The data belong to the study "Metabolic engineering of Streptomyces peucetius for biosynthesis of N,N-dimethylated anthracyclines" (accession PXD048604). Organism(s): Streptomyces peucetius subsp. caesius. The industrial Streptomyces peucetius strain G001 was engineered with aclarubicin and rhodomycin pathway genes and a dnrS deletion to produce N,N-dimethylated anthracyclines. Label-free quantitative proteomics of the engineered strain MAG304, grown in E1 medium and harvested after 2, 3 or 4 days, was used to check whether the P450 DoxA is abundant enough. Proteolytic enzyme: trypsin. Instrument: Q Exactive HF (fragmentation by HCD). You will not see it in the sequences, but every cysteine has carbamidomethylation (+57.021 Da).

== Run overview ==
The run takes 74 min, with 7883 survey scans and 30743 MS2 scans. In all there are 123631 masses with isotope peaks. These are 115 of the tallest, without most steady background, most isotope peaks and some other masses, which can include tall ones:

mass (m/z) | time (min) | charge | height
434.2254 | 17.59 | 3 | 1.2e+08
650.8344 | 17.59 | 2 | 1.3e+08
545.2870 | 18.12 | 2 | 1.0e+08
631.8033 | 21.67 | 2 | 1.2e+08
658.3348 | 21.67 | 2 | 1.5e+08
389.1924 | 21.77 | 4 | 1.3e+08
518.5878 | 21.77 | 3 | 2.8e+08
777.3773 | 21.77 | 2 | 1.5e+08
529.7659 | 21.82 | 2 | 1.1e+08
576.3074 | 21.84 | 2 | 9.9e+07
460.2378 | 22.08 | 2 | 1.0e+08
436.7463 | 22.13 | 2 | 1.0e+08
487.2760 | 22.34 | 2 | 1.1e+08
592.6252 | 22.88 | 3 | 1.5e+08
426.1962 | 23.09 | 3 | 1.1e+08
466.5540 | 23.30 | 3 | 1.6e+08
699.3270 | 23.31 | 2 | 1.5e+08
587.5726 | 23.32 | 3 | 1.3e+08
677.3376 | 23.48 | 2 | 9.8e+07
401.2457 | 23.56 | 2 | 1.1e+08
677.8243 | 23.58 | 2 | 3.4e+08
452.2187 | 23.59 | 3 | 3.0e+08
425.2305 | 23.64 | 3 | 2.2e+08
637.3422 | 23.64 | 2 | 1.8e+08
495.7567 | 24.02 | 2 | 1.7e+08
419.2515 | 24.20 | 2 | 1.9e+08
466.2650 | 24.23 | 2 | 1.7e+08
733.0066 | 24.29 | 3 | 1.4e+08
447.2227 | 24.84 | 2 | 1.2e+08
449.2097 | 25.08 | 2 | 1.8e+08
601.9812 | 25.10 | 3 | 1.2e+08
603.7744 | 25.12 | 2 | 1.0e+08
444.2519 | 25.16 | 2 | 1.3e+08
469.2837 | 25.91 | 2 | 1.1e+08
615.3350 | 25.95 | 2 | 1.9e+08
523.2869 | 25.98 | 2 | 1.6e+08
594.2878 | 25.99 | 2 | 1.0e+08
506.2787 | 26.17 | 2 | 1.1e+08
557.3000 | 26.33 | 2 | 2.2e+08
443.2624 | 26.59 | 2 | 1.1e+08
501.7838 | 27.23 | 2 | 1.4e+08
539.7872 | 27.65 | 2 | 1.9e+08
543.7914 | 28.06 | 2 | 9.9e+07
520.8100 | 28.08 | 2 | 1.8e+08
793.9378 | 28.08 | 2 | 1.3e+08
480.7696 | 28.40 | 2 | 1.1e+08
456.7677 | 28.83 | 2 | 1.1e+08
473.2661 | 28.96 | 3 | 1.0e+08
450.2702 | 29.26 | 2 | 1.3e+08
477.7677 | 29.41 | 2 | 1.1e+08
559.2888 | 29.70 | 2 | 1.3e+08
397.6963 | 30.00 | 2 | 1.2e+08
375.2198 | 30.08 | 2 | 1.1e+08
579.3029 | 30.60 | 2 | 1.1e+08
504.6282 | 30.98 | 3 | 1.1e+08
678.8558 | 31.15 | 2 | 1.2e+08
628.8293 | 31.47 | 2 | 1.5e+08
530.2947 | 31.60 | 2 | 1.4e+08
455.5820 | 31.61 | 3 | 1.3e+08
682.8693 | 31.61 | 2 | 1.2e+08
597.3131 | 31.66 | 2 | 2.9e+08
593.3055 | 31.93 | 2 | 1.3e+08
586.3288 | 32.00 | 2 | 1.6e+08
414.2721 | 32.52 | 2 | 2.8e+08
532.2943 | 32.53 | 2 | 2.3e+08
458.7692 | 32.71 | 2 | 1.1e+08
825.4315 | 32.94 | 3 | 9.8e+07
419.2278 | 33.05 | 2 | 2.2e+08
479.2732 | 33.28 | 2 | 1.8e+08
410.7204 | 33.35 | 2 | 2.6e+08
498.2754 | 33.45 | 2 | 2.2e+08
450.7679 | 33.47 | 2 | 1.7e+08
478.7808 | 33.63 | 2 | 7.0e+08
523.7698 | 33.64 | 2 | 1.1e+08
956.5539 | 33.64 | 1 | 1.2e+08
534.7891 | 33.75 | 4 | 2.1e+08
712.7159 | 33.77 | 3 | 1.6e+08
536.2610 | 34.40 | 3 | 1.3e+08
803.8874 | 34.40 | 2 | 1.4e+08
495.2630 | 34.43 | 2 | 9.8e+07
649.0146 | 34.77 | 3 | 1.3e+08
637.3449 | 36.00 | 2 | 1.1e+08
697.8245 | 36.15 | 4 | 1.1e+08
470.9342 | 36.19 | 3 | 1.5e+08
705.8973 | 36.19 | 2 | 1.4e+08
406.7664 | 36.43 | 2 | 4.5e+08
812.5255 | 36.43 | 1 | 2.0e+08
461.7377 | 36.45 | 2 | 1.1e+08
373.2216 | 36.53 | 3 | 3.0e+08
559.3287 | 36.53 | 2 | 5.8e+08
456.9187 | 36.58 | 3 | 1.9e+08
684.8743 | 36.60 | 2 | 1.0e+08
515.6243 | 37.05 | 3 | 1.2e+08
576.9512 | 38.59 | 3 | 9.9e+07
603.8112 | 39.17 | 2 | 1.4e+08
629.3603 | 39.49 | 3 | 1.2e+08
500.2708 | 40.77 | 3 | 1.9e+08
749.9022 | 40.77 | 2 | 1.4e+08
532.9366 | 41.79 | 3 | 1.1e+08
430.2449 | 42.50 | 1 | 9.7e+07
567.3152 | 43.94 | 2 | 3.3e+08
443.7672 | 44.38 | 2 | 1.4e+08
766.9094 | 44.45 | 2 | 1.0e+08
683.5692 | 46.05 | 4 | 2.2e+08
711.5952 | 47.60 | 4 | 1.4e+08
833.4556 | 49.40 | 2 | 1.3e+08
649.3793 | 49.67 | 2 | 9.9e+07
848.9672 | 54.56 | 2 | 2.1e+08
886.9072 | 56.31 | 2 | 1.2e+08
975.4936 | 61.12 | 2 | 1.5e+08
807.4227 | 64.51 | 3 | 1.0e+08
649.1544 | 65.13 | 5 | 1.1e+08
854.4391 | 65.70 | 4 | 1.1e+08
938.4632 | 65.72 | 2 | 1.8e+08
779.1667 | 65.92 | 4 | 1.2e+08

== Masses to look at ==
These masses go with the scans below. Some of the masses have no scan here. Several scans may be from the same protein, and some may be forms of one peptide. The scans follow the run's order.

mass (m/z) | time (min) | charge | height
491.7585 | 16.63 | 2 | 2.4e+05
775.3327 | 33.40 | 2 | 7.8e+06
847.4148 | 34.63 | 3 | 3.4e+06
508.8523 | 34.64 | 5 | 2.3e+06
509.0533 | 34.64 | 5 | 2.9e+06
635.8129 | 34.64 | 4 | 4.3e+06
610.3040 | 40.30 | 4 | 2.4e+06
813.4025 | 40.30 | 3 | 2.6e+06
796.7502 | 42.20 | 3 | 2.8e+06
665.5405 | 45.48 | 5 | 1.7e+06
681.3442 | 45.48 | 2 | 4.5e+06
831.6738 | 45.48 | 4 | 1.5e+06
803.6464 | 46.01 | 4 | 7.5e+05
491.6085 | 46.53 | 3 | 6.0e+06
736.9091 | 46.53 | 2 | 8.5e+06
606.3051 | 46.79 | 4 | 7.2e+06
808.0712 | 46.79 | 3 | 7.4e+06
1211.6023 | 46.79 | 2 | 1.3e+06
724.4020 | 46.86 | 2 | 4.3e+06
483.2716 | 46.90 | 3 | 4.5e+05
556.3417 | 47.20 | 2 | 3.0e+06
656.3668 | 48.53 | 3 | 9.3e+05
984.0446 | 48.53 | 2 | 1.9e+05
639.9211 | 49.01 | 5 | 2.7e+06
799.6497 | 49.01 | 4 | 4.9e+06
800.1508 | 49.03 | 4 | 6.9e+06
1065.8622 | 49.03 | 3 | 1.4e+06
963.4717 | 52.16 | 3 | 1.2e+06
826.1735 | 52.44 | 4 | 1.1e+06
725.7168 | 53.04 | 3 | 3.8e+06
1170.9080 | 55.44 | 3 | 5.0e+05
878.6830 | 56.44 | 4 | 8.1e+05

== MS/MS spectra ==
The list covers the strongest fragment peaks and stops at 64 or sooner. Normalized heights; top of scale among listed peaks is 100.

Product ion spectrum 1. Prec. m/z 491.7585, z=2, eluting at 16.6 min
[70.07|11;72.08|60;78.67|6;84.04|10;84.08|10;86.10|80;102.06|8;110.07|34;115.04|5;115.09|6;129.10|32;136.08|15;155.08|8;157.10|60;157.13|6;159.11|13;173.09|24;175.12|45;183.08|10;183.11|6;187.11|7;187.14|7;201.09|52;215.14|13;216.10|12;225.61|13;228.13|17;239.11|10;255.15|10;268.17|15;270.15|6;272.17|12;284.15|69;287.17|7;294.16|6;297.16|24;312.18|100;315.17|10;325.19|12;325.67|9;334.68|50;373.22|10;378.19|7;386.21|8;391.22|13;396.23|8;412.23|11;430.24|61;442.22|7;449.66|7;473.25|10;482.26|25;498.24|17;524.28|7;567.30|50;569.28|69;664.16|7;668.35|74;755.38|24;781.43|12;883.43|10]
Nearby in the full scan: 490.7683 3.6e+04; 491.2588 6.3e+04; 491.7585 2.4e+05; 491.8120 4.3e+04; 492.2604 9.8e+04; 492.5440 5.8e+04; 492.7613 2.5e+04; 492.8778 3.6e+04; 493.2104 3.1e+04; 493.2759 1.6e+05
Explained peaks: 175.12 y1 +R; 312.18 y2 +H; 498.24 y4 +AD; 569.28 y5 +A; 668.35 y6 +V; 334.68 y6²⁺; 755.38 y7 +S; 378.19 y7²⁺; 442.22 y9²⁺ +GA; 157.10 b2 +VG; 228.13 b3 +A; 315.17 b4 +S; 325.67 y6-H2O²⁺; 297.16 b4-H2O; 129.10 a2; 287.17 a4; 159.11 SV-CO internal; 187.11 SV internal; 216.10 GAS internal; 72.08 V immonium; 110.07 H immonium
Matches:
1. VGASVAADHR | 0.99

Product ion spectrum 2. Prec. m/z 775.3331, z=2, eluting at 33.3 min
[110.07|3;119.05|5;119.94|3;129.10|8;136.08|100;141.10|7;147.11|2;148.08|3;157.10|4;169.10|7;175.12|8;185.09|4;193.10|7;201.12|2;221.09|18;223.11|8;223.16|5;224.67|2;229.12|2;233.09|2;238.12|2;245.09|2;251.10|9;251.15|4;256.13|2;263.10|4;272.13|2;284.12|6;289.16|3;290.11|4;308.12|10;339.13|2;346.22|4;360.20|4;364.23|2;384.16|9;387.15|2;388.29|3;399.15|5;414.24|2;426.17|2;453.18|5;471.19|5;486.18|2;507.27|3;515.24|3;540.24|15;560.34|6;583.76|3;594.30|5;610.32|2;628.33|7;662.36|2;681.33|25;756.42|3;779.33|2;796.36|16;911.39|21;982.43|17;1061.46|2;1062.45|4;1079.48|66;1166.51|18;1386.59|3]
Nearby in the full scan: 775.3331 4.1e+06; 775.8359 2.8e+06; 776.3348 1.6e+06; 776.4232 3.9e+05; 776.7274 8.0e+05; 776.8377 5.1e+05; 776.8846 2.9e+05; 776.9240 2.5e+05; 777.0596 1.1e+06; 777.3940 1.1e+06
Explained peaks: 175.12 y1 +R; 289.16 y2 +N; 360.20 y3 +A; 507.27 y4 +F; 594.30 y5 +S; 681.33 y6 +S; 796.36 y7 +D; 911.39 y8 +D; 982.43 y9 +A; 1079.48 y10 +P; 540.24 y10²⁺; 1166.51 y11 +S; 583.76 y11²⁺; 1386.59 y13 +GY; 221.09 b2 +YG; 384.16 b3 +Y; 471.19 b4 +S; 272.13 y2-NH3; 779.33 y7-NH3; 1061.46 y10-H2O; 1062.45 y10-NH3; 453.18 b4-H2O; 193.10 a2; 141.10 PA-CO internal; 157.10 SP-CO internal; 169.10 PA internal; 185.09 SP internal; 223.11 YS-CO internal; 233.09 YS-H2O internal; 238.12 SPA-H2O internal; 251.10 YS internal; 256.13 SPA internal; 284.12 PAD internal; 290.11 GYS-H2O internal; 308.12 GYS internal; 399.15 PADD internal; 486.18 PADDS internal; 136.08 Y immonium
Matches:
1. YGYSPADDSSFANR | 0.99

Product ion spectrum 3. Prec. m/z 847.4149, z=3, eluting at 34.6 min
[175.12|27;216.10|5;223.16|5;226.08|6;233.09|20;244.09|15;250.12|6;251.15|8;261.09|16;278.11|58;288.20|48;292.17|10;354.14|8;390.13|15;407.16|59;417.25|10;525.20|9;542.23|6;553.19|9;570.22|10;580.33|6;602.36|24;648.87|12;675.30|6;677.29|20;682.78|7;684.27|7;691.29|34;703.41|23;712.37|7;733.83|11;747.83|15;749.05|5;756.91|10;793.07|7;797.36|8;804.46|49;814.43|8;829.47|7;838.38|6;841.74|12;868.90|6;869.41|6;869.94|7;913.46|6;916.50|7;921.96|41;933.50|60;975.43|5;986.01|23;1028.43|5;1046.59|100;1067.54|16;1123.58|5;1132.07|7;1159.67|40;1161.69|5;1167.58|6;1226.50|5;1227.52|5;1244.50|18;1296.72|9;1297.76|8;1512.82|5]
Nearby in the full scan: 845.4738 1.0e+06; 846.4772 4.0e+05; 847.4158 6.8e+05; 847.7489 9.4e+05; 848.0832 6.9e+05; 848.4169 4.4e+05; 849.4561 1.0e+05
Explained peaks: 175.12 y1 +R; 288.20 y2 +L; 417.25 y3 +E; 602.36 y5 +GK; 703.41 y6 +T; 804.46 y7 +T; 933.50 y8 +E; 1046.59 y9 +L; 1159.67 y10 +L; 580.33 y10²⁺; 1296.72 y11 +H; 648.87 y11²⁺; 1512.82 y13 +SE; 756.91 y13²⁺; 814.43 y14²⁺ +D; 921.96 y16²⁺ +SQ; 986.01 y17²⁺ +K; 1067.54 y18²⁺ +Y; 1132.07 y19²⁺ +E; 278.11 b2 +YN; 407.16 b3 +E; 570.22 b4 +Y; 1028.43 b8; 1244.50 b10 +SE; 691.29 b11²⁺ +H; 747.83 b12²⁺ +L; 868.90 b14²⁺ +LE; 869.94 y15-NH3²⁺; 913.46 y16-NH3²⁺; 261.09 b2-NH3; 390.13 b3-NH3; 553.19 b4-NH3; 1226.50 b10-H2O; 682.78 b11-NH3²⁺; 250.12 a2; 841.74 precursor-NH3³⁺; 216.10 SQ internal; 223.16 HL-CO internal; 226.08 NE-H2O internal; 244.09 NE internal; 251.15 HL internal; 292.17 YK internal; 354.14 SEH internal
Matches:
1. YNEYKSQDSEHLLETTGKELR | 0.99

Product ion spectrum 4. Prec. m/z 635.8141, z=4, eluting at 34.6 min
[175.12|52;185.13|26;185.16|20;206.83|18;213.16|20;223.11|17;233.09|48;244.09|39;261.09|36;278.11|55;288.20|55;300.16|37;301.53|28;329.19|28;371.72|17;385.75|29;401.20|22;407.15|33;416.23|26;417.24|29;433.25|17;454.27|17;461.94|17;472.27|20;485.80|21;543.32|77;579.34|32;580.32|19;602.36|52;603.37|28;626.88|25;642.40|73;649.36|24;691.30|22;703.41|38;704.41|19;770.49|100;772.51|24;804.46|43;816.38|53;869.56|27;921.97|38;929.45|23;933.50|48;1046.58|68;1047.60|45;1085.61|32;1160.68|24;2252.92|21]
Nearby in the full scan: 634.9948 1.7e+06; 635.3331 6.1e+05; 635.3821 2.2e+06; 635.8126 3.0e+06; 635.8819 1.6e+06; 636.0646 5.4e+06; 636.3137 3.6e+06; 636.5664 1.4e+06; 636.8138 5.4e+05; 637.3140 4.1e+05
Same neutral mass as scan 3, at another charge and at about the same time. Recurring here: that scan's y2, y3, y5, y6, y7, y8, y9 and y16²⁺.
Explained peaks: 175.12 y1 +R; 288.20 y2 +L; 417.24 y3 +E; 602.36 y5 +GK; 703.41 y6 +T; 804.46 y7 +T; 933.50 y8 +E; 1046.58 y9 +L; 921.97 y16²⁺; 278.11 b2 +YN; 407.15 b3 +E; 691.30 b11²⁺; 261.09 b2-NH3
Matches:
1. YNEYKSQDSEHLLETTGKELR | 0.99

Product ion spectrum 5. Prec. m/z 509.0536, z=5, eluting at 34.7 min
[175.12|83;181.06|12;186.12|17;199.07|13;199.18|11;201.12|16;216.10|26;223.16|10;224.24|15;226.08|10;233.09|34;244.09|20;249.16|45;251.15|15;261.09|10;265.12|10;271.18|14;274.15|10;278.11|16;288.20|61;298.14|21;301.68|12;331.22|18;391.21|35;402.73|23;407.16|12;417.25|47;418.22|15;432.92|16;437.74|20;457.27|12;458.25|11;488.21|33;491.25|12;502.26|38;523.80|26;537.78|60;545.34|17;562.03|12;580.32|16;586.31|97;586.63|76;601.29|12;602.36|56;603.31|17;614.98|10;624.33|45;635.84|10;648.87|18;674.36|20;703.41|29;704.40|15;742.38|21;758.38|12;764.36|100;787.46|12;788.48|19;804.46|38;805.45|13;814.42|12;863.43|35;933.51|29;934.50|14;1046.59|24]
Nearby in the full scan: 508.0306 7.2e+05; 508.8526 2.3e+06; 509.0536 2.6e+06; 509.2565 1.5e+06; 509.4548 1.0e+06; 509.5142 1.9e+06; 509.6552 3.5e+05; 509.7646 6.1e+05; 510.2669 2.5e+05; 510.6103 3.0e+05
Explained peaks: 175.12 y1 +R; 288.20 y2 +L; 417.25 y3 +E; 545.34 y4 +K; 602.36 y5 +G; 301.68 y5²⁺; 703.41 y6 +T; 804.46 y7 +T; 402.73 y7²⁺; 933.51 y8 +E; 1046.59 y9 +L; 523.80 y9²⁺; 648.87 y11²⁺ +HL; 432.92 y11³⁺; 814.42 y14²⁺ +DSE; 614.98 y16³⁺ +SQ; 278.11 b2 +YN; 407.16 b3 +E; 271.18 y2-NH3; 458.25 y8-H2O²⁺; 261.09 b2-NH3; 457.27 LLET internal
Matches:
1. YNEYKSQDSEHLLETTGKELR as its M+1 isotope | 0.99

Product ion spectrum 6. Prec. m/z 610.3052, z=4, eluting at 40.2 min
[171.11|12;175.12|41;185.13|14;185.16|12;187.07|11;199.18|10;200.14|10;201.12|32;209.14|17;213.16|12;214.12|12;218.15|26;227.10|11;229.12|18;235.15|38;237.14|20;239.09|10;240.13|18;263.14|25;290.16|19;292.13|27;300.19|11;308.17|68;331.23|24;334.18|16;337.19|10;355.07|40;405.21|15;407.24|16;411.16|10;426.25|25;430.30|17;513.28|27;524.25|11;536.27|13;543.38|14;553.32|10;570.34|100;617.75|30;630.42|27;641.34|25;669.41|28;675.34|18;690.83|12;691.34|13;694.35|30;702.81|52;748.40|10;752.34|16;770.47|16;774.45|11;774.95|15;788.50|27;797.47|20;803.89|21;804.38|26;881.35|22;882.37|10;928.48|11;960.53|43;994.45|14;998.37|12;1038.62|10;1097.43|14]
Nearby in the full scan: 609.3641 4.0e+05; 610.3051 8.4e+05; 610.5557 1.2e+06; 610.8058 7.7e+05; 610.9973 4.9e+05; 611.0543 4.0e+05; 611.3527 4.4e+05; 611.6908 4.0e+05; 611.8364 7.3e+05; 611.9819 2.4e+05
Explained peaks: 218.15 y2 +AK; 331.23 y3 +L; 430.30 y4 +V; 543.38 y5 +L; 630.42 y6 +S; 788.50 y8 +GT; 171.11 b2 +AV; 308.17 b3 +H; 407.24 b4 +V; 881.35 b8; 994.45 b9 +L; 702.81 b13²⁺; 752.34 b14²⁺ +V; 200.14 y2-H2O; 201.12 y2-NH3; 770.47 y8-H2O; 290.16 b3-H2O; 300.19 SLV internal; 411.16 HGTD internal
Matches:
1. AVHVEDDDLHGTDVM[Oxidation]GTSLVLAK | 0.99

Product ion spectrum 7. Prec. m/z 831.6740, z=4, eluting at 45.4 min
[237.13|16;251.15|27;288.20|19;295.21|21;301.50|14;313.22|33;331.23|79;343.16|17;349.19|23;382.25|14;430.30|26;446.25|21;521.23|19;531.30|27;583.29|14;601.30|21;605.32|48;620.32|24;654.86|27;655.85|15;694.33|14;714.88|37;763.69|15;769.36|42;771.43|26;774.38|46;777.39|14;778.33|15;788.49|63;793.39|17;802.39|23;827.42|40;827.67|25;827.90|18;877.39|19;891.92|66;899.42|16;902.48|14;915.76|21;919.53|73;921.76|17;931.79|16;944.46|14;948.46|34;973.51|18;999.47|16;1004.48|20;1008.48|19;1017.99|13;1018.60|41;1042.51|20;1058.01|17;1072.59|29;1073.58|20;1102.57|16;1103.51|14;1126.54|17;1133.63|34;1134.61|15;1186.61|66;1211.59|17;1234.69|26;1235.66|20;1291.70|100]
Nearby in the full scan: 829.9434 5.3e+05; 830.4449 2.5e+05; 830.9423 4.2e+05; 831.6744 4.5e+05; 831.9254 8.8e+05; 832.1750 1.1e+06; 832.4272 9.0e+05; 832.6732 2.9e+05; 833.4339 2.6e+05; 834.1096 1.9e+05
Against scan 6, the neutral mass is about 885.48 Da heavier. Recurring here: scan 6's y3, y4 and y8.
Explained peaks: 331.23 y3 +LAK; 430.30 y4 +V; 788.49 y8; 919.53 y9 +M; 1018.60 y10 +V; 1133.63 y11 +D; 1234.69 y12 +T; 1291.70 y13 +G; 714.88 y14²⁺ +H; 771.43 y15²⁺ +L; 1008.48 y19²⁺; 1058.01 y20²⁺ +V; 1126.54 y21²⁺ +H; 1211.59 y23²⁺ +AV; 931.79 y27³⁺; 1004.48 y29³⁺ +SM; 313.22 b3 +KAL; 531.30 b5 +SM; 774.38 b8 +GAD; 902.48 b9 +K; 973.51 b10 +A; 1072.59 b11 +V; 605.32 b12²⁺ +H; 654.86 b13²⁺ +V; 891.92 b17²⁺; 948.46 b18²⁺ +L; 769.36 b22³⁺; 802.39 b23³⁺ +V; 999.47 y19-H2O²⁺; 295.21 b3-H2O; 382.25 b4-H2O; 827.42 precursor-NH3⁴⁺; 237.13 VH internal; 251.15 LH internal; 827.67 precursor-NH3⁴⁺ iso1
Matches:
1. KALSMGADKAVHVEDDDLHGTDVMGTSLVLAK | 0.99

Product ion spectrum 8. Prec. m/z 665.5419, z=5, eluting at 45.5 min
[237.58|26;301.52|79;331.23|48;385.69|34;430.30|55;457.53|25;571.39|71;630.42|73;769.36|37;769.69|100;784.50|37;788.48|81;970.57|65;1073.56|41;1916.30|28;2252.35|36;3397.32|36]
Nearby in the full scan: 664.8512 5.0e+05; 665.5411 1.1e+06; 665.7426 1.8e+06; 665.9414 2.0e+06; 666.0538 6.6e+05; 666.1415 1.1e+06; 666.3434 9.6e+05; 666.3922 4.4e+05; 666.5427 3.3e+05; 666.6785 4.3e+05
The same neutral mass as scan 7, at another charge and at about the same time. Recurring here: scan 7's b22³⁺, y3, y4 and y8.
Explained peaks: 331.23 y3 +LAK; 430.30 y4 +V; 630.42 y6 +SL; 788.48 y8 +GT; 769.36 b22³⁺; 769.69 b22³⁺ iso1
Matches:
1. KALSMGADKAVHVEDDDLHGTDVMGTSLVLAK | 0.60

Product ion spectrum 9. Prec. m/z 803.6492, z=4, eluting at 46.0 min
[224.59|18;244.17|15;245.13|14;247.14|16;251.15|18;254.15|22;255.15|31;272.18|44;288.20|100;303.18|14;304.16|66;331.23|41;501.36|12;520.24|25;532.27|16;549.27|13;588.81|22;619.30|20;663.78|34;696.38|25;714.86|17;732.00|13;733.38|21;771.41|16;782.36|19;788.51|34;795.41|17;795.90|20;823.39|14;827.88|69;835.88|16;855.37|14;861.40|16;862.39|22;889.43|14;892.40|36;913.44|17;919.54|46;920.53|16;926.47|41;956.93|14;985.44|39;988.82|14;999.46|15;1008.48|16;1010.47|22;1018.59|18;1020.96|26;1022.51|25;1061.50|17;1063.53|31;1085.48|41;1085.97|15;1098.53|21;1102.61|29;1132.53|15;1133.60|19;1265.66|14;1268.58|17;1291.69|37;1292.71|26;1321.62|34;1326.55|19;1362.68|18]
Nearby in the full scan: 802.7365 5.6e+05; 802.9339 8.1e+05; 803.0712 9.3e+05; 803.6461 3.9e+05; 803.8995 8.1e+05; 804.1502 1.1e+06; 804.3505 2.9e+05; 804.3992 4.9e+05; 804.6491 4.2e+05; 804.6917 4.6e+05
Relative to scan 7, the neutral mass is about 112.10 Da lighter. Recurring here: that scan's y3, y9, y10, y13, y15²⁺ and y19²⁺. Shifted by that mass, divided by the ion's charge: scan 7's b10 to 861.40 (b9 here), b12²⁺ to 549.27 (b11²⁺ here), b17²⁺ to 835.88 (b16²⁺ here), b18²⁺ to 892.40 (b17²⁺ here), b22³⁺ to 732.00 (b21³⁺ here).
Explained peaks: 331.23 y3 +LAK; 919.54 y9; 1018.59 y10 +V; 1133.60 y11 +D; 1291.69 y13 +GT; 771.41 y15²⁺ +LH; 1008.48 y19²⁺; 861.40 b9; 549.27 b11²⁺ +VH; 835.88 b16²⁺; 892.40 b17²⁺ +L; 732.00 b21³⁺; 1022.51 b30³⁺; 999.46 y19-H2O²⁺; 254.15 b3-H2O; 244.17 a3
Matches:
1. ALSM[Oxidation]GADKAVHVEDDDLHGTDVMGTSLVLAK | 0.90

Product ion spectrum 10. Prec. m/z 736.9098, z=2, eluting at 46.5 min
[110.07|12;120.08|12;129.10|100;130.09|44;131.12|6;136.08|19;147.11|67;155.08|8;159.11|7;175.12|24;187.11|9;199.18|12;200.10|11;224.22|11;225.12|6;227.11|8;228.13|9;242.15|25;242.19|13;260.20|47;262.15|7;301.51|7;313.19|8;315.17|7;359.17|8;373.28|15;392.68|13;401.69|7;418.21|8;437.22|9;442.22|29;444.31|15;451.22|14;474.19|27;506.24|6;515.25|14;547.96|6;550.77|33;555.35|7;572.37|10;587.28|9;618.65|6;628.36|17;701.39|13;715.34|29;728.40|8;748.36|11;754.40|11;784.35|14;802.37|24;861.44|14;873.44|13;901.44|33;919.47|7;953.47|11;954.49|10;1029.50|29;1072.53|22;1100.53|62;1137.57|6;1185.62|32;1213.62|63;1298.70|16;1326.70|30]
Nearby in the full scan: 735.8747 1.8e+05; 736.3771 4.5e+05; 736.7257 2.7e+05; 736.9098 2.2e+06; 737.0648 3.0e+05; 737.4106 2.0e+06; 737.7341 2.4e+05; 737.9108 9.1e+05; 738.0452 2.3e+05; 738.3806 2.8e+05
Explained peaks: 147.11 y1 +K; 260.20 y2 +L; 373.28 y3 +L; 444.31 y4 +A; 572.37 y5 +Q; 359.17 b3 +SRD; 474.19 b4 +D; 587.28 b5 +L; 715.34 b6 +Q; 802.37 b7 +S; 401.69 b7²⁺; 901.44 b8 +V; 451.22 b8²⁺; 1029.50 b9 +Q; 515.25 b9²⁺; 1100.53 b10 +A; 550.77 b10²⁺; 1213.62 b11 +L; 1326.70 b12 +L; 129.10 y1-H2O; 130.09 y1-NH3; 242.19 y2-H2O; 555.35 y5-NH3; 227.11 b2-NH3; 784.35 b7-H2O; 392.68 b7-H2O²⁺; 442.22 b8-H2O²⁺; 506.24 b9-H2O²⁺; 1185.62 a11; 728.40 precursor-NH3²⁺; 159.11 SV-CO internal; 187.11 SV internal; 200.10 QA internal; 228.13 VQ internal; 242.15 LQ internal; 313.19 QAL internal; 315.17 QSV internal
Matches:
1. SRDDLQSVQALLK | 0.99

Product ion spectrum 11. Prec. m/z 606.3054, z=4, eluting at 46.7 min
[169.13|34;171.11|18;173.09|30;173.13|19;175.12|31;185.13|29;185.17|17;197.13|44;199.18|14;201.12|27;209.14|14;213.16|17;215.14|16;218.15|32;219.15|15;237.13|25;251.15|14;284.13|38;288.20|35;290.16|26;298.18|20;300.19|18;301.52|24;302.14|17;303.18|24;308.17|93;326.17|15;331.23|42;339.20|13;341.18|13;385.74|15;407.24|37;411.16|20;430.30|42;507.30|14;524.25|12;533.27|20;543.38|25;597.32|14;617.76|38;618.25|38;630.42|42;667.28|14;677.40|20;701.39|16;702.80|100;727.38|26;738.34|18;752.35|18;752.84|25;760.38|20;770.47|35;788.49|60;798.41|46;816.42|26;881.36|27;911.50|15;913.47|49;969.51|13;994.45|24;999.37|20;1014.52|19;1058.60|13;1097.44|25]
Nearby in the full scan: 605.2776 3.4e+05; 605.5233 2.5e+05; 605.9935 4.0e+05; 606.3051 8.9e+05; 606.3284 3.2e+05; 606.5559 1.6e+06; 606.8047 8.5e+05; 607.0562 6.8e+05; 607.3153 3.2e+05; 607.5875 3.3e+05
Against scan 6, the neutral mass is about 16.00 Da lighter. Shared peaks include that scan's b13²⁺, b14²⁺, y2, y3, y4, y5, y6 and y8.
Explained peaks: 218.15 y2 +AK; 331.23 y3 +L; 430.30 y4 +V; 543.38 y5 +L; 630.42 y6 +S; 788.49 y8 +GT; 171.11 b2 +AV; 308.17 b3 +H; 407.24 b4 +V; 881.36 b8; 994.45 b9 +L; 702.80 b13²⁺; 752.35 b14²⁺ +V; 201.12 y2-NH3; 770.47 y8-H2O; 385.74 y8-H2O²⁺; 290.16 b3-H2O; 300.19 SLV internal; 752.84 b14²⁺ iso1
Matches:
1. AVHVEDDDLHGTDVMGTSLVLAK | 0.99

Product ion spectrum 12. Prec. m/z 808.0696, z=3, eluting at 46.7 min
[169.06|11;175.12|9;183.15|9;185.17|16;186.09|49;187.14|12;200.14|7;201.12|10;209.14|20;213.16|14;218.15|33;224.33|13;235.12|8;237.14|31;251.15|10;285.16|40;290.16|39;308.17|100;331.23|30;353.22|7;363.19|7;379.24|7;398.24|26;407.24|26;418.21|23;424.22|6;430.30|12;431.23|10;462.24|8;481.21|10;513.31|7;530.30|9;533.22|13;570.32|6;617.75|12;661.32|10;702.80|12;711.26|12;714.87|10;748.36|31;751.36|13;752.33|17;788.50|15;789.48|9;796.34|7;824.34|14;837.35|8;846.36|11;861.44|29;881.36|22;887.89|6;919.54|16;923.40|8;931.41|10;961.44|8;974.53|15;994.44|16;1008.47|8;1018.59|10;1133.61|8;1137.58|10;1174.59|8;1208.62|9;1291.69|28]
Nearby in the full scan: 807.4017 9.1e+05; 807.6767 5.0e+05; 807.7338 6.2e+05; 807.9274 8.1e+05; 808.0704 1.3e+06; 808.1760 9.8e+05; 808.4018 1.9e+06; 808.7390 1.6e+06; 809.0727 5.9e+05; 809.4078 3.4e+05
The same neutral mass as scan 11, at another charge and at about the same time. The peaks in common include scan 11's b8, b9, b13²⁺, b14²⁺, y2, y3, y4 and y8.
Explained peaks: 218.15 y2 +AK; 331.23 y3 +L; 430.30 y4 +V; 788.50 y8; 919.54 y9 +M; 1018.59 y10 +V; 1133.61 y11 +D; 1291.69 y13 +GT; 714.87 y14²⁺ +H; 1008.47 y19²⁺; 751.36 y21³⁺ +HV; 308.17 b3 +AVH; 407.24 b4 +V; 881.36 b8; 994.44 b9 +L; 702.80 b13²⁺; 752.33 b14²⁺ +V; 846.36 b16²⁺ +MG; 200.14 y2-H2O; 201.12 y2-NH3; 290.16 b3-H2O; 887.89 b17-H2O²⁺; 931.41 b18-H2O²⁺; 379.24 a4; 185.17 LV-CO internal; 209.14 VH-CO internal; 213.16 LV internal; 237.14 VH internal; 251.15 LH internal; 481.21 HVED internal
Matches:
1. AVHVEDDDLHGTDVMGTSLVLAK | 0.99

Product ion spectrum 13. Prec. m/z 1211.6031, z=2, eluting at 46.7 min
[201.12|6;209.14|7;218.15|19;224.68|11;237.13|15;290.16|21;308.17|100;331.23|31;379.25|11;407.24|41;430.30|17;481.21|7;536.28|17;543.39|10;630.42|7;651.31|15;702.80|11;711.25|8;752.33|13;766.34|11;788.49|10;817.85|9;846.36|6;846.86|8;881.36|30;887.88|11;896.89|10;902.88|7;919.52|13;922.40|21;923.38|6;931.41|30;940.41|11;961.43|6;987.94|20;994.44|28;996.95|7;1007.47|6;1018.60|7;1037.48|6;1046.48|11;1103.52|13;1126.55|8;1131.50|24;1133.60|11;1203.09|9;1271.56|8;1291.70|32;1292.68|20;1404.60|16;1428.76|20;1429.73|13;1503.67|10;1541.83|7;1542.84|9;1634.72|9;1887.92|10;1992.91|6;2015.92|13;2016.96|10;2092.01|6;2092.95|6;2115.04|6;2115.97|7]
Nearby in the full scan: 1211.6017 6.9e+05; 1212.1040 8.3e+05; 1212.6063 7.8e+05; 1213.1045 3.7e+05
Same neutral mass as scan 11, at another charge and at about the same time. Shared peaks include scan 11's b13²⁺, b14²⁺, y2, y3, y4, y5, y6 and y8.
Explained peaks: 218.15 y2 +AK; 331.23 y3 +L; 430.30 y4 +V; 543.39 y5 +L; 630.42 y6 +S; 788.49 y8 +GT; 919.52 y9 +M; 1018.60 y10 +V; 1291.70 y13 +GTD; 1428.76 y14 +H; 1541.83 y15 +L; 2115.04 y20; 1126.55 y21²⁺ +H; 308.17 b3 +AVH; 407.24 b4 +V; 536.28 b5 +E; 651.31 b6 +D; 766.34 b7 +D; 881.36 b8 +D; 994.44 b9 +L; 1131.50 b10 +H; 1404.60 b13 +GTD; 702.80 b13²⁺; 1503.67 b14 +V; 752.33 b14²⁺; 1634.72 b15 +M; 817.85 b15²⁺; 846.36 b16²⁺ +G; 896.89 b17²⁺ +T; 940.41 b18²⁺ +S; 1992.91 b19 +L; 996.95 b19²⁺; 1046.48 b20²⁺ +V; 201.12 y2-NH3; 290.16 b3-H2O; 1271.56 b12-H2O; 887.88 b17-H2O²⁺; 931.41 b18-H2O²⁺; 987.94 b19-H2O²⁺; 1037.48 b20-H2O²⁺; 379.25 a4; 1103.52 a10; 1203.09 precursor-NH3²⁺; 209.14 VH-CO internal; 237.13 VH internal; 481.21 HVED internal; 1542.84 y15 iso1
Matches:
1. AVHVEDDDLHGTDVMGTSLVLAK | 0.99

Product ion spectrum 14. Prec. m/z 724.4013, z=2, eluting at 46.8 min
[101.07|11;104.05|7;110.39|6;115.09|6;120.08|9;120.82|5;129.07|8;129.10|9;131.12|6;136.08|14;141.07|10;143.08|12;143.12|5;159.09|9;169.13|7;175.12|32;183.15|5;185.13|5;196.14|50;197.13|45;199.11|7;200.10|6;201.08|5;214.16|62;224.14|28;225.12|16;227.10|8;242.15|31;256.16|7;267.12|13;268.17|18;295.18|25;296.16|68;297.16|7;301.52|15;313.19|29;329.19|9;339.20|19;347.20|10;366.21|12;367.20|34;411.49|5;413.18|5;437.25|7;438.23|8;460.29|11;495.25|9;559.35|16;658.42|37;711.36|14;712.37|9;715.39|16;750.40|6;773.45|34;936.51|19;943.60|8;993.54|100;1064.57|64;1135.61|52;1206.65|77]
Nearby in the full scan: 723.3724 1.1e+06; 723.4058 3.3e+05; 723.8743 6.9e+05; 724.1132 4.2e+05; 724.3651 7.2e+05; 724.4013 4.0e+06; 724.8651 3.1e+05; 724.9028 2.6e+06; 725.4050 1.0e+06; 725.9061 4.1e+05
Explained peaks: 175.12 y1 +R; 347.20 y3 +TA; 460.29 y4 +L; 559.35 y5 +V; 658.42 y6 +V; 773.45 y7 +D; 936.51 y8 +Y; 993.54 y9 +G; 1064.57 y10 +A; 1135.61 y11 +A; 1206.65 y12 +A; 242.15 b2 +QL; 313.19 b3 +A; 329.19 y3-H2O; 224.14 b2-H2O; 225.12 b2-NH3; 295.18 b3-H2O; 296.16 b3-NH3; 366.21 b4-H2O; 367.20 b4-NH3; 437.25 b5-H2O; 438.23 b5-NH3; 495.25 b6-NH3; 101.07 a1; 214.16 a2; 715.39 precursor-H2O²⁺; 115.09 AA-CO internal; 129.07 AG internal; 143.08 AA internal; 185.13 LA internal; 200.10 AAG internal; 256.16 LAA internal; 136.08 Y immonium
Matches:
1. QLAAAGYDVVLTAR | 0.99

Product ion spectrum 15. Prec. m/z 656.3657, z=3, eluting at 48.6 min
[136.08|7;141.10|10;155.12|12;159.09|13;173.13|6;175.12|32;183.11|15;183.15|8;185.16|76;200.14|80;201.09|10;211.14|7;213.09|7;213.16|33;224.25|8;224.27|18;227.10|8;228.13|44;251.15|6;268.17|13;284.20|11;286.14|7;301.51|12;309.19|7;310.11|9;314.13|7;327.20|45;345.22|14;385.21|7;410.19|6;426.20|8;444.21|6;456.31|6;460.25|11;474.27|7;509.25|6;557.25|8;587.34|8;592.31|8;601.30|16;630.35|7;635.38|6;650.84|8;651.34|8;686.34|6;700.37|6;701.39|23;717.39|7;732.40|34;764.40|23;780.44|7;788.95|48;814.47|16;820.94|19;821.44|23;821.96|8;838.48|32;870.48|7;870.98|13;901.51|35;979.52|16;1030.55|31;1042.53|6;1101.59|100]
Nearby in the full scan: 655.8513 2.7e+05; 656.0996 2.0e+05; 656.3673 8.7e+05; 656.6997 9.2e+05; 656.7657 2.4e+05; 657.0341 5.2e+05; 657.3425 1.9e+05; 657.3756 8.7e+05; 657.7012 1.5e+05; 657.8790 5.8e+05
Explained peaks: 175.12 y1 +R; 460.25 y4 +GVE; 686.34 y6 +PE; 764.40 y14²⁺; 820.94 y15²⁺ +I; 870.48 y16²⁺ +V; 228.13 b2 +NL; 327.20 b3 +V; 286.14 y5-H2O²⁺; 979.52 y9-CH4SO; 732.40 y14-CH4SO²⁺; 788.95 y15-CH4SO²⁺; 838.48 y16-CH4SO²⁺; 309.19 b3-H2O; 200.14 a2; 821.44 y15²⁺ iso1; 870.98 y16²⁺ iso1
Matches:
1. NLVIGTGLRPLM[Oxidation]PEGVER | 0.90

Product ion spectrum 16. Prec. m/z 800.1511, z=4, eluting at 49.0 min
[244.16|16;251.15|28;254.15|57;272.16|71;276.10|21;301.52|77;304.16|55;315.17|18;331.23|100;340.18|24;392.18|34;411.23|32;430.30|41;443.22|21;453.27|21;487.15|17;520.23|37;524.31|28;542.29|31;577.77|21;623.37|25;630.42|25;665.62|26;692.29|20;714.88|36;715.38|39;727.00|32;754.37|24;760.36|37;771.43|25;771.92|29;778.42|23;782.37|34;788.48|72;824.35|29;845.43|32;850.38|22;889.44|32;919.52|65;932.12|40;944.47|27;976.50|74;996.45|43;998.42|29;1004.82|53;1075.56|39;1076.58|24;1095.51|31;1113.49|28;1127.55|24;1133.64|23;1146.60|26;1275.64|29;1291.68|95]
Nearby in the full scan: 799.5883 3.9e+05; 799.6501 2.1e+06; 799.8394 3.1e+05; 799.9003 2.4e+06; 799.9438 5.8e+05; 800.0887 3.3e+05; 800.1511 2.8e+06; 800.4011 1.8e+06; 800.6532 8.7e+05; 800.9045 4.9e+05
Explained peaks: 331.23 y3 +LAK; 430.30 y4 +V; 630.42 y6 +SL; 788.48 y8 +GT; 919.52 y9 +M; 1133.64 y11 +DV; 1291.68 y13 +GT; 714.88 y14²⁺ +H; 771.43 y15²⁺ +L; 1275.64 y24²⁺; 272.16 b3 +ALS; 845.43 b9; 254.15 b3-H2O; 244.16 a3; 315.17 ADK internal
Matches:
1. ALSMGADKAVHVEDDDLHGTDVMGTSLVLAK as its M+2 isotope | 0.90

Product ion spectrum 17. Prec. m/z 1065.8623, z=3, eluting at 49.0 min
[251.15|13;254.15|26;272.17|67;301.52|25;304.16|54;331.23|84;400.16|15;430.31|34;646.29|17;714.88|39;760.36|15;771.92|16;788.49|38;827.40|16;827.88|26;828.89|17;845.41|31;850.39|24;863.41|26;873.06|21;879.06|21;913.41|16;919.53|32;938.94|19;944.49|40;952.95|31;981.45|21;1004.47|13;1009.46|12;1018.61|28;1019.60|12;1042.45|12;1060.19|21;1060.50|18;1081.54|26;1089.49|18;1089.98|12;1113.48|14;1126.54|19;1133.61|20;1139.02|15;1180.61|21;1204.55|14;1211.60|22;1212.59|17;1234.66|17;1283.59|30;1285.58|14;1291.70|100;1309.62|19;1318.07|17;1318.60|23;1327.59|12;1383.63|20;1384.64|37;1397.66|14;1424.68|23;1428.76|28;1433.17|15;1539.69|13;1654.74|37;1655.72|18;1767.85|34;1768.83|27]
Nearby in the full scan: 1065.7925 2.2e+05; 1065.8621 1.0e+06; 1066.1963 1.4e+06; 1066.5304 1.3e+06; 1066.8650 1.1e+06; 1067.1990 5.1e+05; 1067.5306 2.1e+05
Relative to scan 9, this peptide measures about 16.00 Da lighter. Recurring here: scan 9's y3, y9, y10, y11 and y13. Moved by the same mass, divided by the ion's charge: scan 9's b9 to 845.41, b16²⁺ to 827.88.
Explained peaks: 331.23 y3 +LAK; 430.31 y4 +V; 788.49 y8; 919.53 y9 +M; 1018.61 y10 +V; 1133.61 y11 +D; 1234.66 y12 +T; 1291.70 y13 +G; 1428.76 y14 +H; 714.88 y14²⁺; 1126.54 y21²⁺; 1211.60 y23²⁺ +AV; 646.29 b7; 845.41 b9 +KA; 944.49 b10 +V; 1081.54 b11 +H; 1180.61 b12 +V; 1424.68 b14 +ED; 1539.69 b15 +D; 1654.74 b16 +D; 827.88 b16²⁺; 1767.85 b17 +L; 952.95 b18²⁺ +H; 981.45 b19²⁺ +G; 1089.49 b21²⁺ +TD; 1139.02 b22²⁺ +V; 1204.55 b23²⁺ +M; 1283.59 b25²⁺ +GT; 1383.63 b27²⁺ +SL; 1433.17 b28²⁺ +V; 254.15 b3-H2O; 827.40 b9-H2O; 1318.07 b26-H2O²⁺; 1318.60 b26-NH3²⁺; 1060.19 precursor-NH3³⁺; 251.15 LH internal
Matches:
1. ALSMGADKAVHVEDDDLHGTDVMGTSLVLAK | 0.99
Further peaks fit a co-eluting peptide: WISSNHYDCSYEMHTGLAEMYVTDER, 3+, precursor 1065.45. Ions: 304.16 y2; 913.41 y7; 1042.45 y8; 1113.48 y9; 1384.64 y12

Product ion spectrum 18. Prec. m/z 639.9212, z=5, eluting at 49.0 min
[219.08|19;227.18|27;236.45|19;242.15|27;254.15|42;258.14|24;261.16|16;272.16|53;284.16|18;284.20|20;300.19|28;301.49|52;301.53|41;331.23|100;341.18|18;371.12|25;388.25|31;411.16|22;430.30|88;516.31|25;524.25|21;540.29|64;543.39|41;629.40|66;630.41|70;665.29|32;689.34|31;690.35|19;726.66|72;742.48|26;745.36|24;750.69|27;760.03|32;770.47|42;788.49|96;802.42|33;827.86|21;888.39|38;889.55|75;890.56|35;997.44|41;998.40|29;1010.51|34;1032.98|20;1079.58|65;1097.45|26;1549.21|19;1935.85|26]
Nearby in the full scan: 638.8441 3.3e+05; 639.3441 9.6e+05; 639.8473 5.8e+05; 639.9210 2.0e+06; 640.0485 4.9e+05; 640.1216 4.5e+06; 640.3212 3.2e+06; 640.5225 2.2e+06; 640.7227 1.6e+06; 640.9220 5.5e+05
The same neutral mass as scan 17, in a different charge state and at about the same time. Recurring here: scan 17's y3, y4 and y8.
Explained peaks: 331.23 y3 +LAK; 430.30 y4 +V; 543.39 y5 +L; 788.49 y8 +GTS; 272.16 b3 +ALS; 726.66 b21³⁺; 770.47 y8-H2O; 254.15 b3-H2O; 284.20 VLA internal; 300.19 SLV internal; 411.16 HGTD internal
Matches:
1. ALSMGADKAVHVEDDDLHGTDVMGTSLVLAK | 0.90

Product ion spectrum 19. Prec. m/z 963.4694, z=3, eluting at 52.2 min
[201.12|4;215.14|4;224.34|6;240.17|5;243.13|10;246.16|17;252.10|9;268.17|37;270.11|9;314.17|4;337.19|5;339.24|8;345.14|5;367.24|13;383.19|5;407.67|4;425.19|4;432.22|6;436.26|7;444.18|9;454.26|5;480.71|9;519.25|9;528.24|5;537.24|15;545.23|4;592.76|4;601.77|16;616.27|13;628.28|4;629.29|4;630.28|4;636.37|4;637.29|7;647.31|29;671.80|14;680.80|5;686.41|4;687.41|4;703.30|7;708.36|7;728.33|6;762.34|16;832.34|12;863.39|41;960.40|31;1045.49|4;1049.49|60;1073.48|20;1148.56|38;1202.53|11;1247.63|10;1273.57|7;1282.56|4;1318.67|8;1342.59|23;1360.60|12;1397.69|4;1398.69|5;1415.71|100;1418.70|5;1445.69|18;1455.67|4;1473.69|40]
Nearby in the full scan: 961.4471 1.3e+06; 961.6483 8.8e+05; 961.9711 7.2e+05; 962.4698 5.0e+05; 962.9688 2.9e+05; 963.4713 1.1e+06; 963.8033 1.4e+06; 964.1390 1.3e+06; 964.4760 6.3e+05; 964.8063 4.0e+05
Explained peaks: 246.16 y2 +AR; 432.22 y4 +GE; 519.25 y5 +S; 647.31 y6 +Q; 762.34 y7 +D; 863.39 y8 +T; 1049.49 y10 +SV; 1148.56 y11 +V; 1247.63 y12 +V; 1318.67 y13 +A; 1415.71 y14 +P; 708.36 y14²⁺; 444.18 b4; 545.23 b5 +T; 616.27 b6 +A; 703.30 b7 +S; 832.34 b8 +E; 960.40 b9 +Q; 480.71 b9²⁺; 1073.48 b10 +L; 537.24 b10²⁺; 1202.53 b11 +E; 601.77 b11²⁺; 1273.57 b12 +A; 637.29 b12²⁺; 1360.60 b13 +S; 1473.69 b14 +L; 630.28 y6-NH3; 1397.69 y14-H2O; 1398.69 y14-NH3; 407.67 b8-H2O²⁺; 528.24 b10-H2O²⁺; 592.76 b11-H2O²⁺; 628.28 b12-H2O²⁺; 1342.59 b13-H2O; 671.80 b13-H2O²⁺; 1455.67 b14-H2O; 728.33 b14-H2O²⁺; 1045.49 a10; 1445.69 a14; 201.12 SL internal; 215.14 LE-CO internal; 243.13 LE internal; 268.17 PAV internal; 314.17 LEA internal; 345.14 SEQ internal; 367.24 PAVV internal; 454.26 PAVVS internal
Matches:
1. RDGDTASEQLEASLPAVVSVTDQSGEAR | 0.99

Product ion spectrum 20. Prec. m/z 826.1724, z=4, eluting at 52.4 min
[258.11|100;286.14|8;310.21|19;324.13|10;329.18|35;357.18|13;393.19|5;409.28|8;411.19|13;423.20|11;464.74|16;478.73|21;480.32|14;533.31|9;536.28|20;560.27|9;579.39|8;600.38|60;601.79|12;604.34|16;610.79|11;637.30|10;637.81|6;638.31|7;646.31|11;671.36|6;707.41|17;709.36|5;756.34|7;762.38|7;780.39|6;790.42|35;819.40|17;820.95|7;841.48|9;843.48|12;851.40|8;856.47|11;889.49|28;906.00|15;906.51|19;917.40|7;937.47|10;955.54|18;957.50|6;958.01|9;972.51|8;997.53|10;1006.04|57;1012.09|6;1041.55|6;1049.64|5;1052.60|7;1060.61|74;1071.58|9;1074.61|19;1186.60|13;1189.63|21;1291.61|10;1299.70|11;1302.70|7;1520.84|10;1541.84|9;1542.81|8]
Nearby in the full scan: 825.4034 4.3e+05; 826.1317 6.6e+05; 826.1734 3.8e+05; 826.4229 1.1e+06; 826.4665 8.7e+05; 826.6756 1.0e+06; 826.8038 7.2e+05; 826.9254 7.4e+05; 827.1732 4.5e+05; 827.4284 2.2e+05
Explained peaks: 533.31 y5; 604.34 y6 +A; 790.42 y7 +W; 889.49 y8 +V; 1074.61 y10 +GK; 1189.63 y11 +D; 957.50 y18²⁺; 1006.04 y19²⁺ +P; 1041.55 y20²⁺ +A; 324.13 b3 +HAD; 423.20 b4 +V; 536.28 b5 +L; 762.38 b7 +PE; 819.40 b8 +G; 478.73 b9²⁺ +H; 560.27 b10²⁺ +Y; 610.79 b11²⁺ +T; 1291.61 b12 +A; 646.31 b12²⁺; 851.40 b16²⁺; 997.53 y19-NH3²⁺; 601.79 b11-H2O²⁺; 637.30 b12-H2O²⁺; 286.14 ADV internal; 310.21 VLP internal; 411.19 PPTD internal
Matches:
1. HADVLPEGHYTAPPTDLNALDGKVWAATVSR | 0.99
Further peaks fit a co-eluting peptide: AADVPIVVAVNKIDVEGADPTKVR, 3+, precursor 826.13. Ions: 258.11 b3; 357.18 b4; 600.38 y5; 972.51 y9; 1071.58 y10; 1186.60 y11; 1299.70 y12

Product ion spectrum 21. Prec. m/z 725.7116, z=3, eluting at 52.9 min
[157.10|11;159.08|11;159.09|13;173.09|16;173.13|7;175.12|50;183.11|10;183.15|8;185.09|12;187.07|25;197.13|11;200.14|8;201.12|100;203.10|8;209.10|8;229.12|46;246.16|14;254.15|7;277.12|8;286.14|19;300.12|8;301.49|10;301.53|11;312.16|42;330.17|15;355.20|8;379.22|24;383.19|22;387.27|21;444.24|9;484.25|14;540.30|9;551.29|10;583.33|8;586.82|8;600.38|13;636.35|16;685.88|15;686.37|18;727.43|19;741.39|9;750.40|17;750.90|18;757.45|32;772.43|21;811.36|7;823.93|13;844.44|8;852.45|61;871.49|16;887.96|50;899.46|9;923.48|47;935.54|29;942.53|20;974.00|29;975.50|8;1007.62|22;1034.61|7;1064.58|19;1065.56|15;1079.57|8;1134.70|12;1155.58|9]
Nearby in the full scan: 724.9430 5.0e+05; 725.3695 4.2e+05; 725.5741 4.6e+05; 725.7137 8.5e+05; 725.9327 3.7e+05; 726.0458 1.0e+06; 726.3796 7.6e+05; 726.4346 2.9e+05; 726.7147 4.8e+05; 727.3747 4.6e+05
Explained peaks: 175.12 y1 +R; 757.45 y7; 379.22 y7²⁺; 551.29 y11²⁺; 586.82 y12²⁺ +A; 636.35 y13²⁺ +V; 685.88 y14²⁺ +V; 750.40 y15²⁺ +E; 823.93 y16²⁺ +F; 852.45 y17²⁺ +G; 887.96 y18²⁺ +A; 923.48 y19²⁺ +A; 974.00 y20²⁺ +T; 229.12 b2 +DL; 330.17 b3 +T; 1155.58 y12-NH3; 741.39 y15-H2O²⁺; 312.16 b3-H2O; 383.19 b4-H2O; 201.12 a2; 173.09 TA internal; 277.12 FE internal; 686.37 y14²⁺ iso1; 750.90 y15²⁺ iso1
Matches:
1. DLTAAGFEVVATAGDGAQAVRR | 0.99

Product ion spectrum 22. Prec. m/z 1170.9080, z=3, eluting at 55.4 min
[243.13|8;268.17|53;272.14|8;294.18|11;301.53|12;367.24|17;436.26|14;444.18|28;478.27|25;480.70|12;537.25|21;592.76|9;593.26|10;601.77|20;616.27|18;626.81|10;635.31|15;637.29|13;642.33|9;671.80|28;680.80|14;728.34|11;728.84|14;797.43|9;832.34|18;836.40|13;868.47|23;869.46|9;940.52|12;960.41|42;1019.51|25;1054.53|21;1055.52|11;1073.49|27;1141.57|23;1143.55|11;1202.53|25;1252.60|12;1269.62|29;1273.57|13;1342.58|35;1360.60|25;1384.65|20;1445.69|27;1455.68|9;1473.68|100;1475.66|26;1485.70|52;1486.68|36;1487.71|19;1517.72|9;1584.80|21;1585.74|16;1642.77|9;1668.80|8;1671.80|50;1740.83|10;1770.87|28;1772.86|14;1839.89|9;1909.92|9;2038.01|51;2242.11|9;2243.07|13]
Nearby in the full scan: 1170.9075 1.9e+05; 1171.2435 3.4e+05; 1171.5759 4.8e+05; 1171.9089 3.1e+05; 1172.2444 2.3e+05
Relative to scan 19, the neutral mass is about 622.32 Da heavier. Recurring here: scan 19's b10, b10²⁺, b11, b11²⁺, b12, b12²⁺, b13 and b14. Shifted by that mass: that scan's y2 to 868.47 (y7 here), y4 to 1054.53 (y9 here), y5 to 1141.57 (y10 here), y6 to 1269.62 (y11 here), y7 to 1384.65 (y12 here).
Explained peaks: 294.18 y2 +FK; 478.27 y4 +PS; 797.43 y6 +RY; 868.47 y7 +A; 1054.53 y9 +GE; 1141.57 y10 +S; 1269.62 y11 +Q; 635.31 y11²⁺; 1384.65 y12 +D; 1485.70 y13 +T; 1671.80 y15 +SV; 836.40 y15²⁺; 1770.87 y16 +V; 2038.01 y19 +PAV; 1019.51 y19²⁺; 272.14 b2 +RD; 444.18 b4 +GD; 616.27 b6 +TA; 832.34 b8 +SE; 960.41 b9 +Q; 480.70 b9²⁺; 1073.49 b10 +L; 537.25 b10²⁺; 1202.53 b11 +E; 601.77 b11²⁺; 1273.57 b12 +A; 637.29 b12²⁺; 1360.60 b13 +S; 680.80 b13²⁺; 1473.68 b14 +L; 1740.83 b17 +PAV; 1839.89 b18 +V; 2242.11 b22; 1252.60 y11-NH3; 626.81 y11-NH3²⁺; 1668.80 y32-H2O²⁺; 592.76 b11-H2O²⁺; 593.26 b11-NH3²⁺; 1342.58 b13-H2O; 671.80 b13-H2O²⁺; 1455.68 b14-H2O; 728.34 b14-H2O²⁺; 728.84 b14-NH3²⁺; 1909.92 b19-NH3; 1055.52 b21-NH3²⁺; 1445.69 a14; 243.13 LE internal; 268.17 PAV internal; 367.24 PAVV internal
Matches:
1. RDGDTASEQLEASLPAVVSVTDQSGEARYPSFK | 0.99

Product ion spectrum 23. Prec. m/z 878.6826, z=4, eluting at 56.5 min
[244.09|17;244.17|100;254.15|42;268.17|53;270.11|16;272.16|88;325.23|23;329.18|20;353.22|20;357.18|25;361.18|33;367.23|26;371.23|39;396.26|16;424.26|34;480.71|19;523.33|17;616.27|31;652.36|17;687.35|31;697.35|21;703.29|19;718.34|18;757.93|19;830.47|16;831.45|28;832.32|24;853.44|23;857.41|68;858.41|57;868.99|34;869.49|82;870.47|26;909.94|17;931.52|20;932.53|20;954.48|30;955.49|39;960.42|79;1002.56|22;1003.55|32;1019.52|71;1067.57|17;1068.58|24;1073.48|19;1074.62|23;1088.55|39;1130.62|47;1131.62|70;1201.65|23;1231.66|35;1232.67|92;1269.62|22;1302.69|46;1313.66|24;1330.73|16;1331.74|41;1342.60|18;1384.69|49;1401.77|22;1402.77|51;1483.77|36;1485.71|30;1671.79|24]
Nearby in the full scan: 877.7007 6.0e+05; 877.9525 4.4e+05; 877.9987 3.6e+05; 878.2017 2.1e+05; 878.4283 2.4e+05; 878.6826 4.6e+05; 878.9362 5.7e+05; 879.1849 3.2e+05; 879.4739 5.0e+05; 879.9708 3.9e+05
Explained peaks: 1269.62 y11; 1485.71 y13 +TD; 1671.79 y15 +SV; 1019.52 y19²⁺; 1483.77 y28²⁺; 616.27 b6; 703.29 b7 +S; 960.42 b9 +EQ; 480.71 b9²⁺; 1073.48 b10 +L; 1067.57 y20-NH3²⁺; 1342.60 b13-H2O
Matches:
1. RDGDTASEQLEASLPAVVSVTDQSGEARYPSFK as its M+1 isotope | 0.90

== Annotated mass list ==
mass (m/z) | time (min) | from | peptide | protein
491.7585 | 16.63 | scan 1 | VGASVAADHR | -
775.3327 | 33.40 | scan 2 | YGYSPADDSSFANR | L-lysine N6-monooxygenase MbtG (A0ABY6IHN3)
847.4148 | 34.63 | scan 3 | YNEYKSQDSEHLLETTGKELR | -
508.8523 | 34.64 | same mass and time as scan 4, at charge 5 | YNEYKSQDSEHLLETTGKELR | -
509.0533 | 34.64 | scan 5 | YNEYKSQDSEHLLETTGKELR as its M+1 isotope | -
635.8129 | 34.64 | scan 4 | YNEYKSQDSEHLLETTGKELR | -
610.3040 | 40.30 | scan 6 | AVHVEDDDLHGTDVM[Oxidation]GTSLVLAK | Electron transfer flavoprotein subunit beta (A0ABY6I383)
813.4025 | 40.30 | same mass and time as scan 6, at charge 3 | AVHVEDDDLHGTDVM[Oxidation]GTSLVLAK | Electron transfer flavoprotein subunit beta (A0ABY6I383)
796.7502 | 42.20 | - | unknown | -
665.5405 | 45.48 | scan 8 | KALSMGADKAVHVEDDDLHGTDVMGTSLVLAK (uncertain) | Electron transfer flavoprotein subunit beta (A0ABY6I383), if the peptide is right
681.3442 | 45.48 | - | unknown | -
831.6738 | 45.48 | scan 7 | KALSMGADKAVHVEDDDLHGTDVMGTSLVLAK | Electron transfer flavoprotein subunit beta (A0ABY6I383)
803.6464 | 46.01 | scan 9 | ALSM[Oxidation]GADKAVHVEDDDLHGTDVMGTSLVLAK | Electron transfer flavoprotein subunit beta (A0ABY6I383)
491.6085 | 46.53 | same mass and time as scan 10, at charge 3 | SRDDLQSVQALLK | -
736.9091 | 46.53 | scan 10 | SRDDLQSVQALLK | -
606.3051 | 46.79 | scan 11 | AVHVEDDDLHGTDVMGTSLVLAK | Electron transfer flavoprotein subunit beta (A0ABY6I383)
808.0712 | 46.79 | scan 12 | AVHVEDDDLHGTDVMGTSLVLAK | Electron transfer flavoprotein subunit beta (A0ABY6I383)
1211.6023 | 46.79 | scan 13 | AVHVEDDDLHGTDVMGTSLVLAK | Electron transfer flavoprotein subunit beta (A0ABY6I383)
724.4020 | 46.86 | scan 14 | QLAAAGYDVVLTAR | -
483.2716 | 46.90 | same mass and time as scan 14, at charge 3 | QLAAAGYDVVLTAR | -
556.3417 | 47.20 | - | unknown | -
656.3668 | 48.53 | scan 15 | NLVIGTGLRPLM[Oxidation]PEGVER | L-lysine N6-monooxygenase MbtG (A0ABY6IHN3)
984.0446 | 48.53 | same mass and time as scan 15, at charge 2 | NLVIGTGLRPLM[Oxidation]PEGVER | L-lysine N6-monooxygenase MbtG (A0ABY6IHN3)
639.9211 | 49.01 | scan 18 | ALSMGADKAVHVEDDDLHGTDVMGTSLVLAK | Electron transfer flavoprotein subunit beta (A0ABY6I383)
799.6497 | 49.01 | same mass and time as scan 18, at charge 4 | ALSMGADKAVHVEDDDLHGTDVMGTSLVLAK | Electron transfer flavoprotein subunit beta (A0ABY6I383)
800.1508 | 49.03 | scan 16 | ALSMGADKAVHVEDDDLHGTDVMGTSLVLAK as its M+2 isotope | Electron transfer flavoprotein subunit beta (A0ABY6I383)
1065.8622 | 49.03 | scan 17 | ALSMGADKAVHVEDDDLHGTDVMGTSLVLAK | Electron transfer flavoprotein subunit beta (A0ABY6I383)
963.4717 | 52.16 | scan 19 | RDGDTASEQLEASLPAVVSVTDQSGEAR | Electron transfer flavoprotein subunit beta (A0ABY6I383)
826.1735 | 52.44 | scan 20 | HADVLPEGHYTAPPTDLNALDGKVWAATVSR | -
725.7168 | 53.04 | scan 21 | DLTAAGFEVVATAGDGAQAVRR | -
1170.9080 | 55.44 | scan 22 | RDGDTASEQLEASLPAVVSVTDQSGEARYPSFK | Electron transfer flavoprotein subunit beta (A0ABY6I383)
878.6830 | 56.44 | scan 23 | RDGDTASEQLEASLPAVVSVTDQSGEARYPSFK as its M+1 isotope | Electron transfer flavoprotein subunit beta (A0ABY6I383)

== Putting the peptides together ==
- Scans 2 and 15: 2 peptides of L-lysine N6-monooxygenase MbtG (OGH68_30805, A0ABY6IHN3). These scans cover residues 167-184 and 241-254 of its 450 residues.
- Scans 6, 7, 9, 11, 12, 13, 16, 17, 18, 19, 22 and 23: 5 peptides of Electron transfer flavoprotein subunit beta (OGH68_04230, A0ABY6I383). These scans cover residues 75-106 and 160-192 of its 261 residues. Scan 8 may belong here too.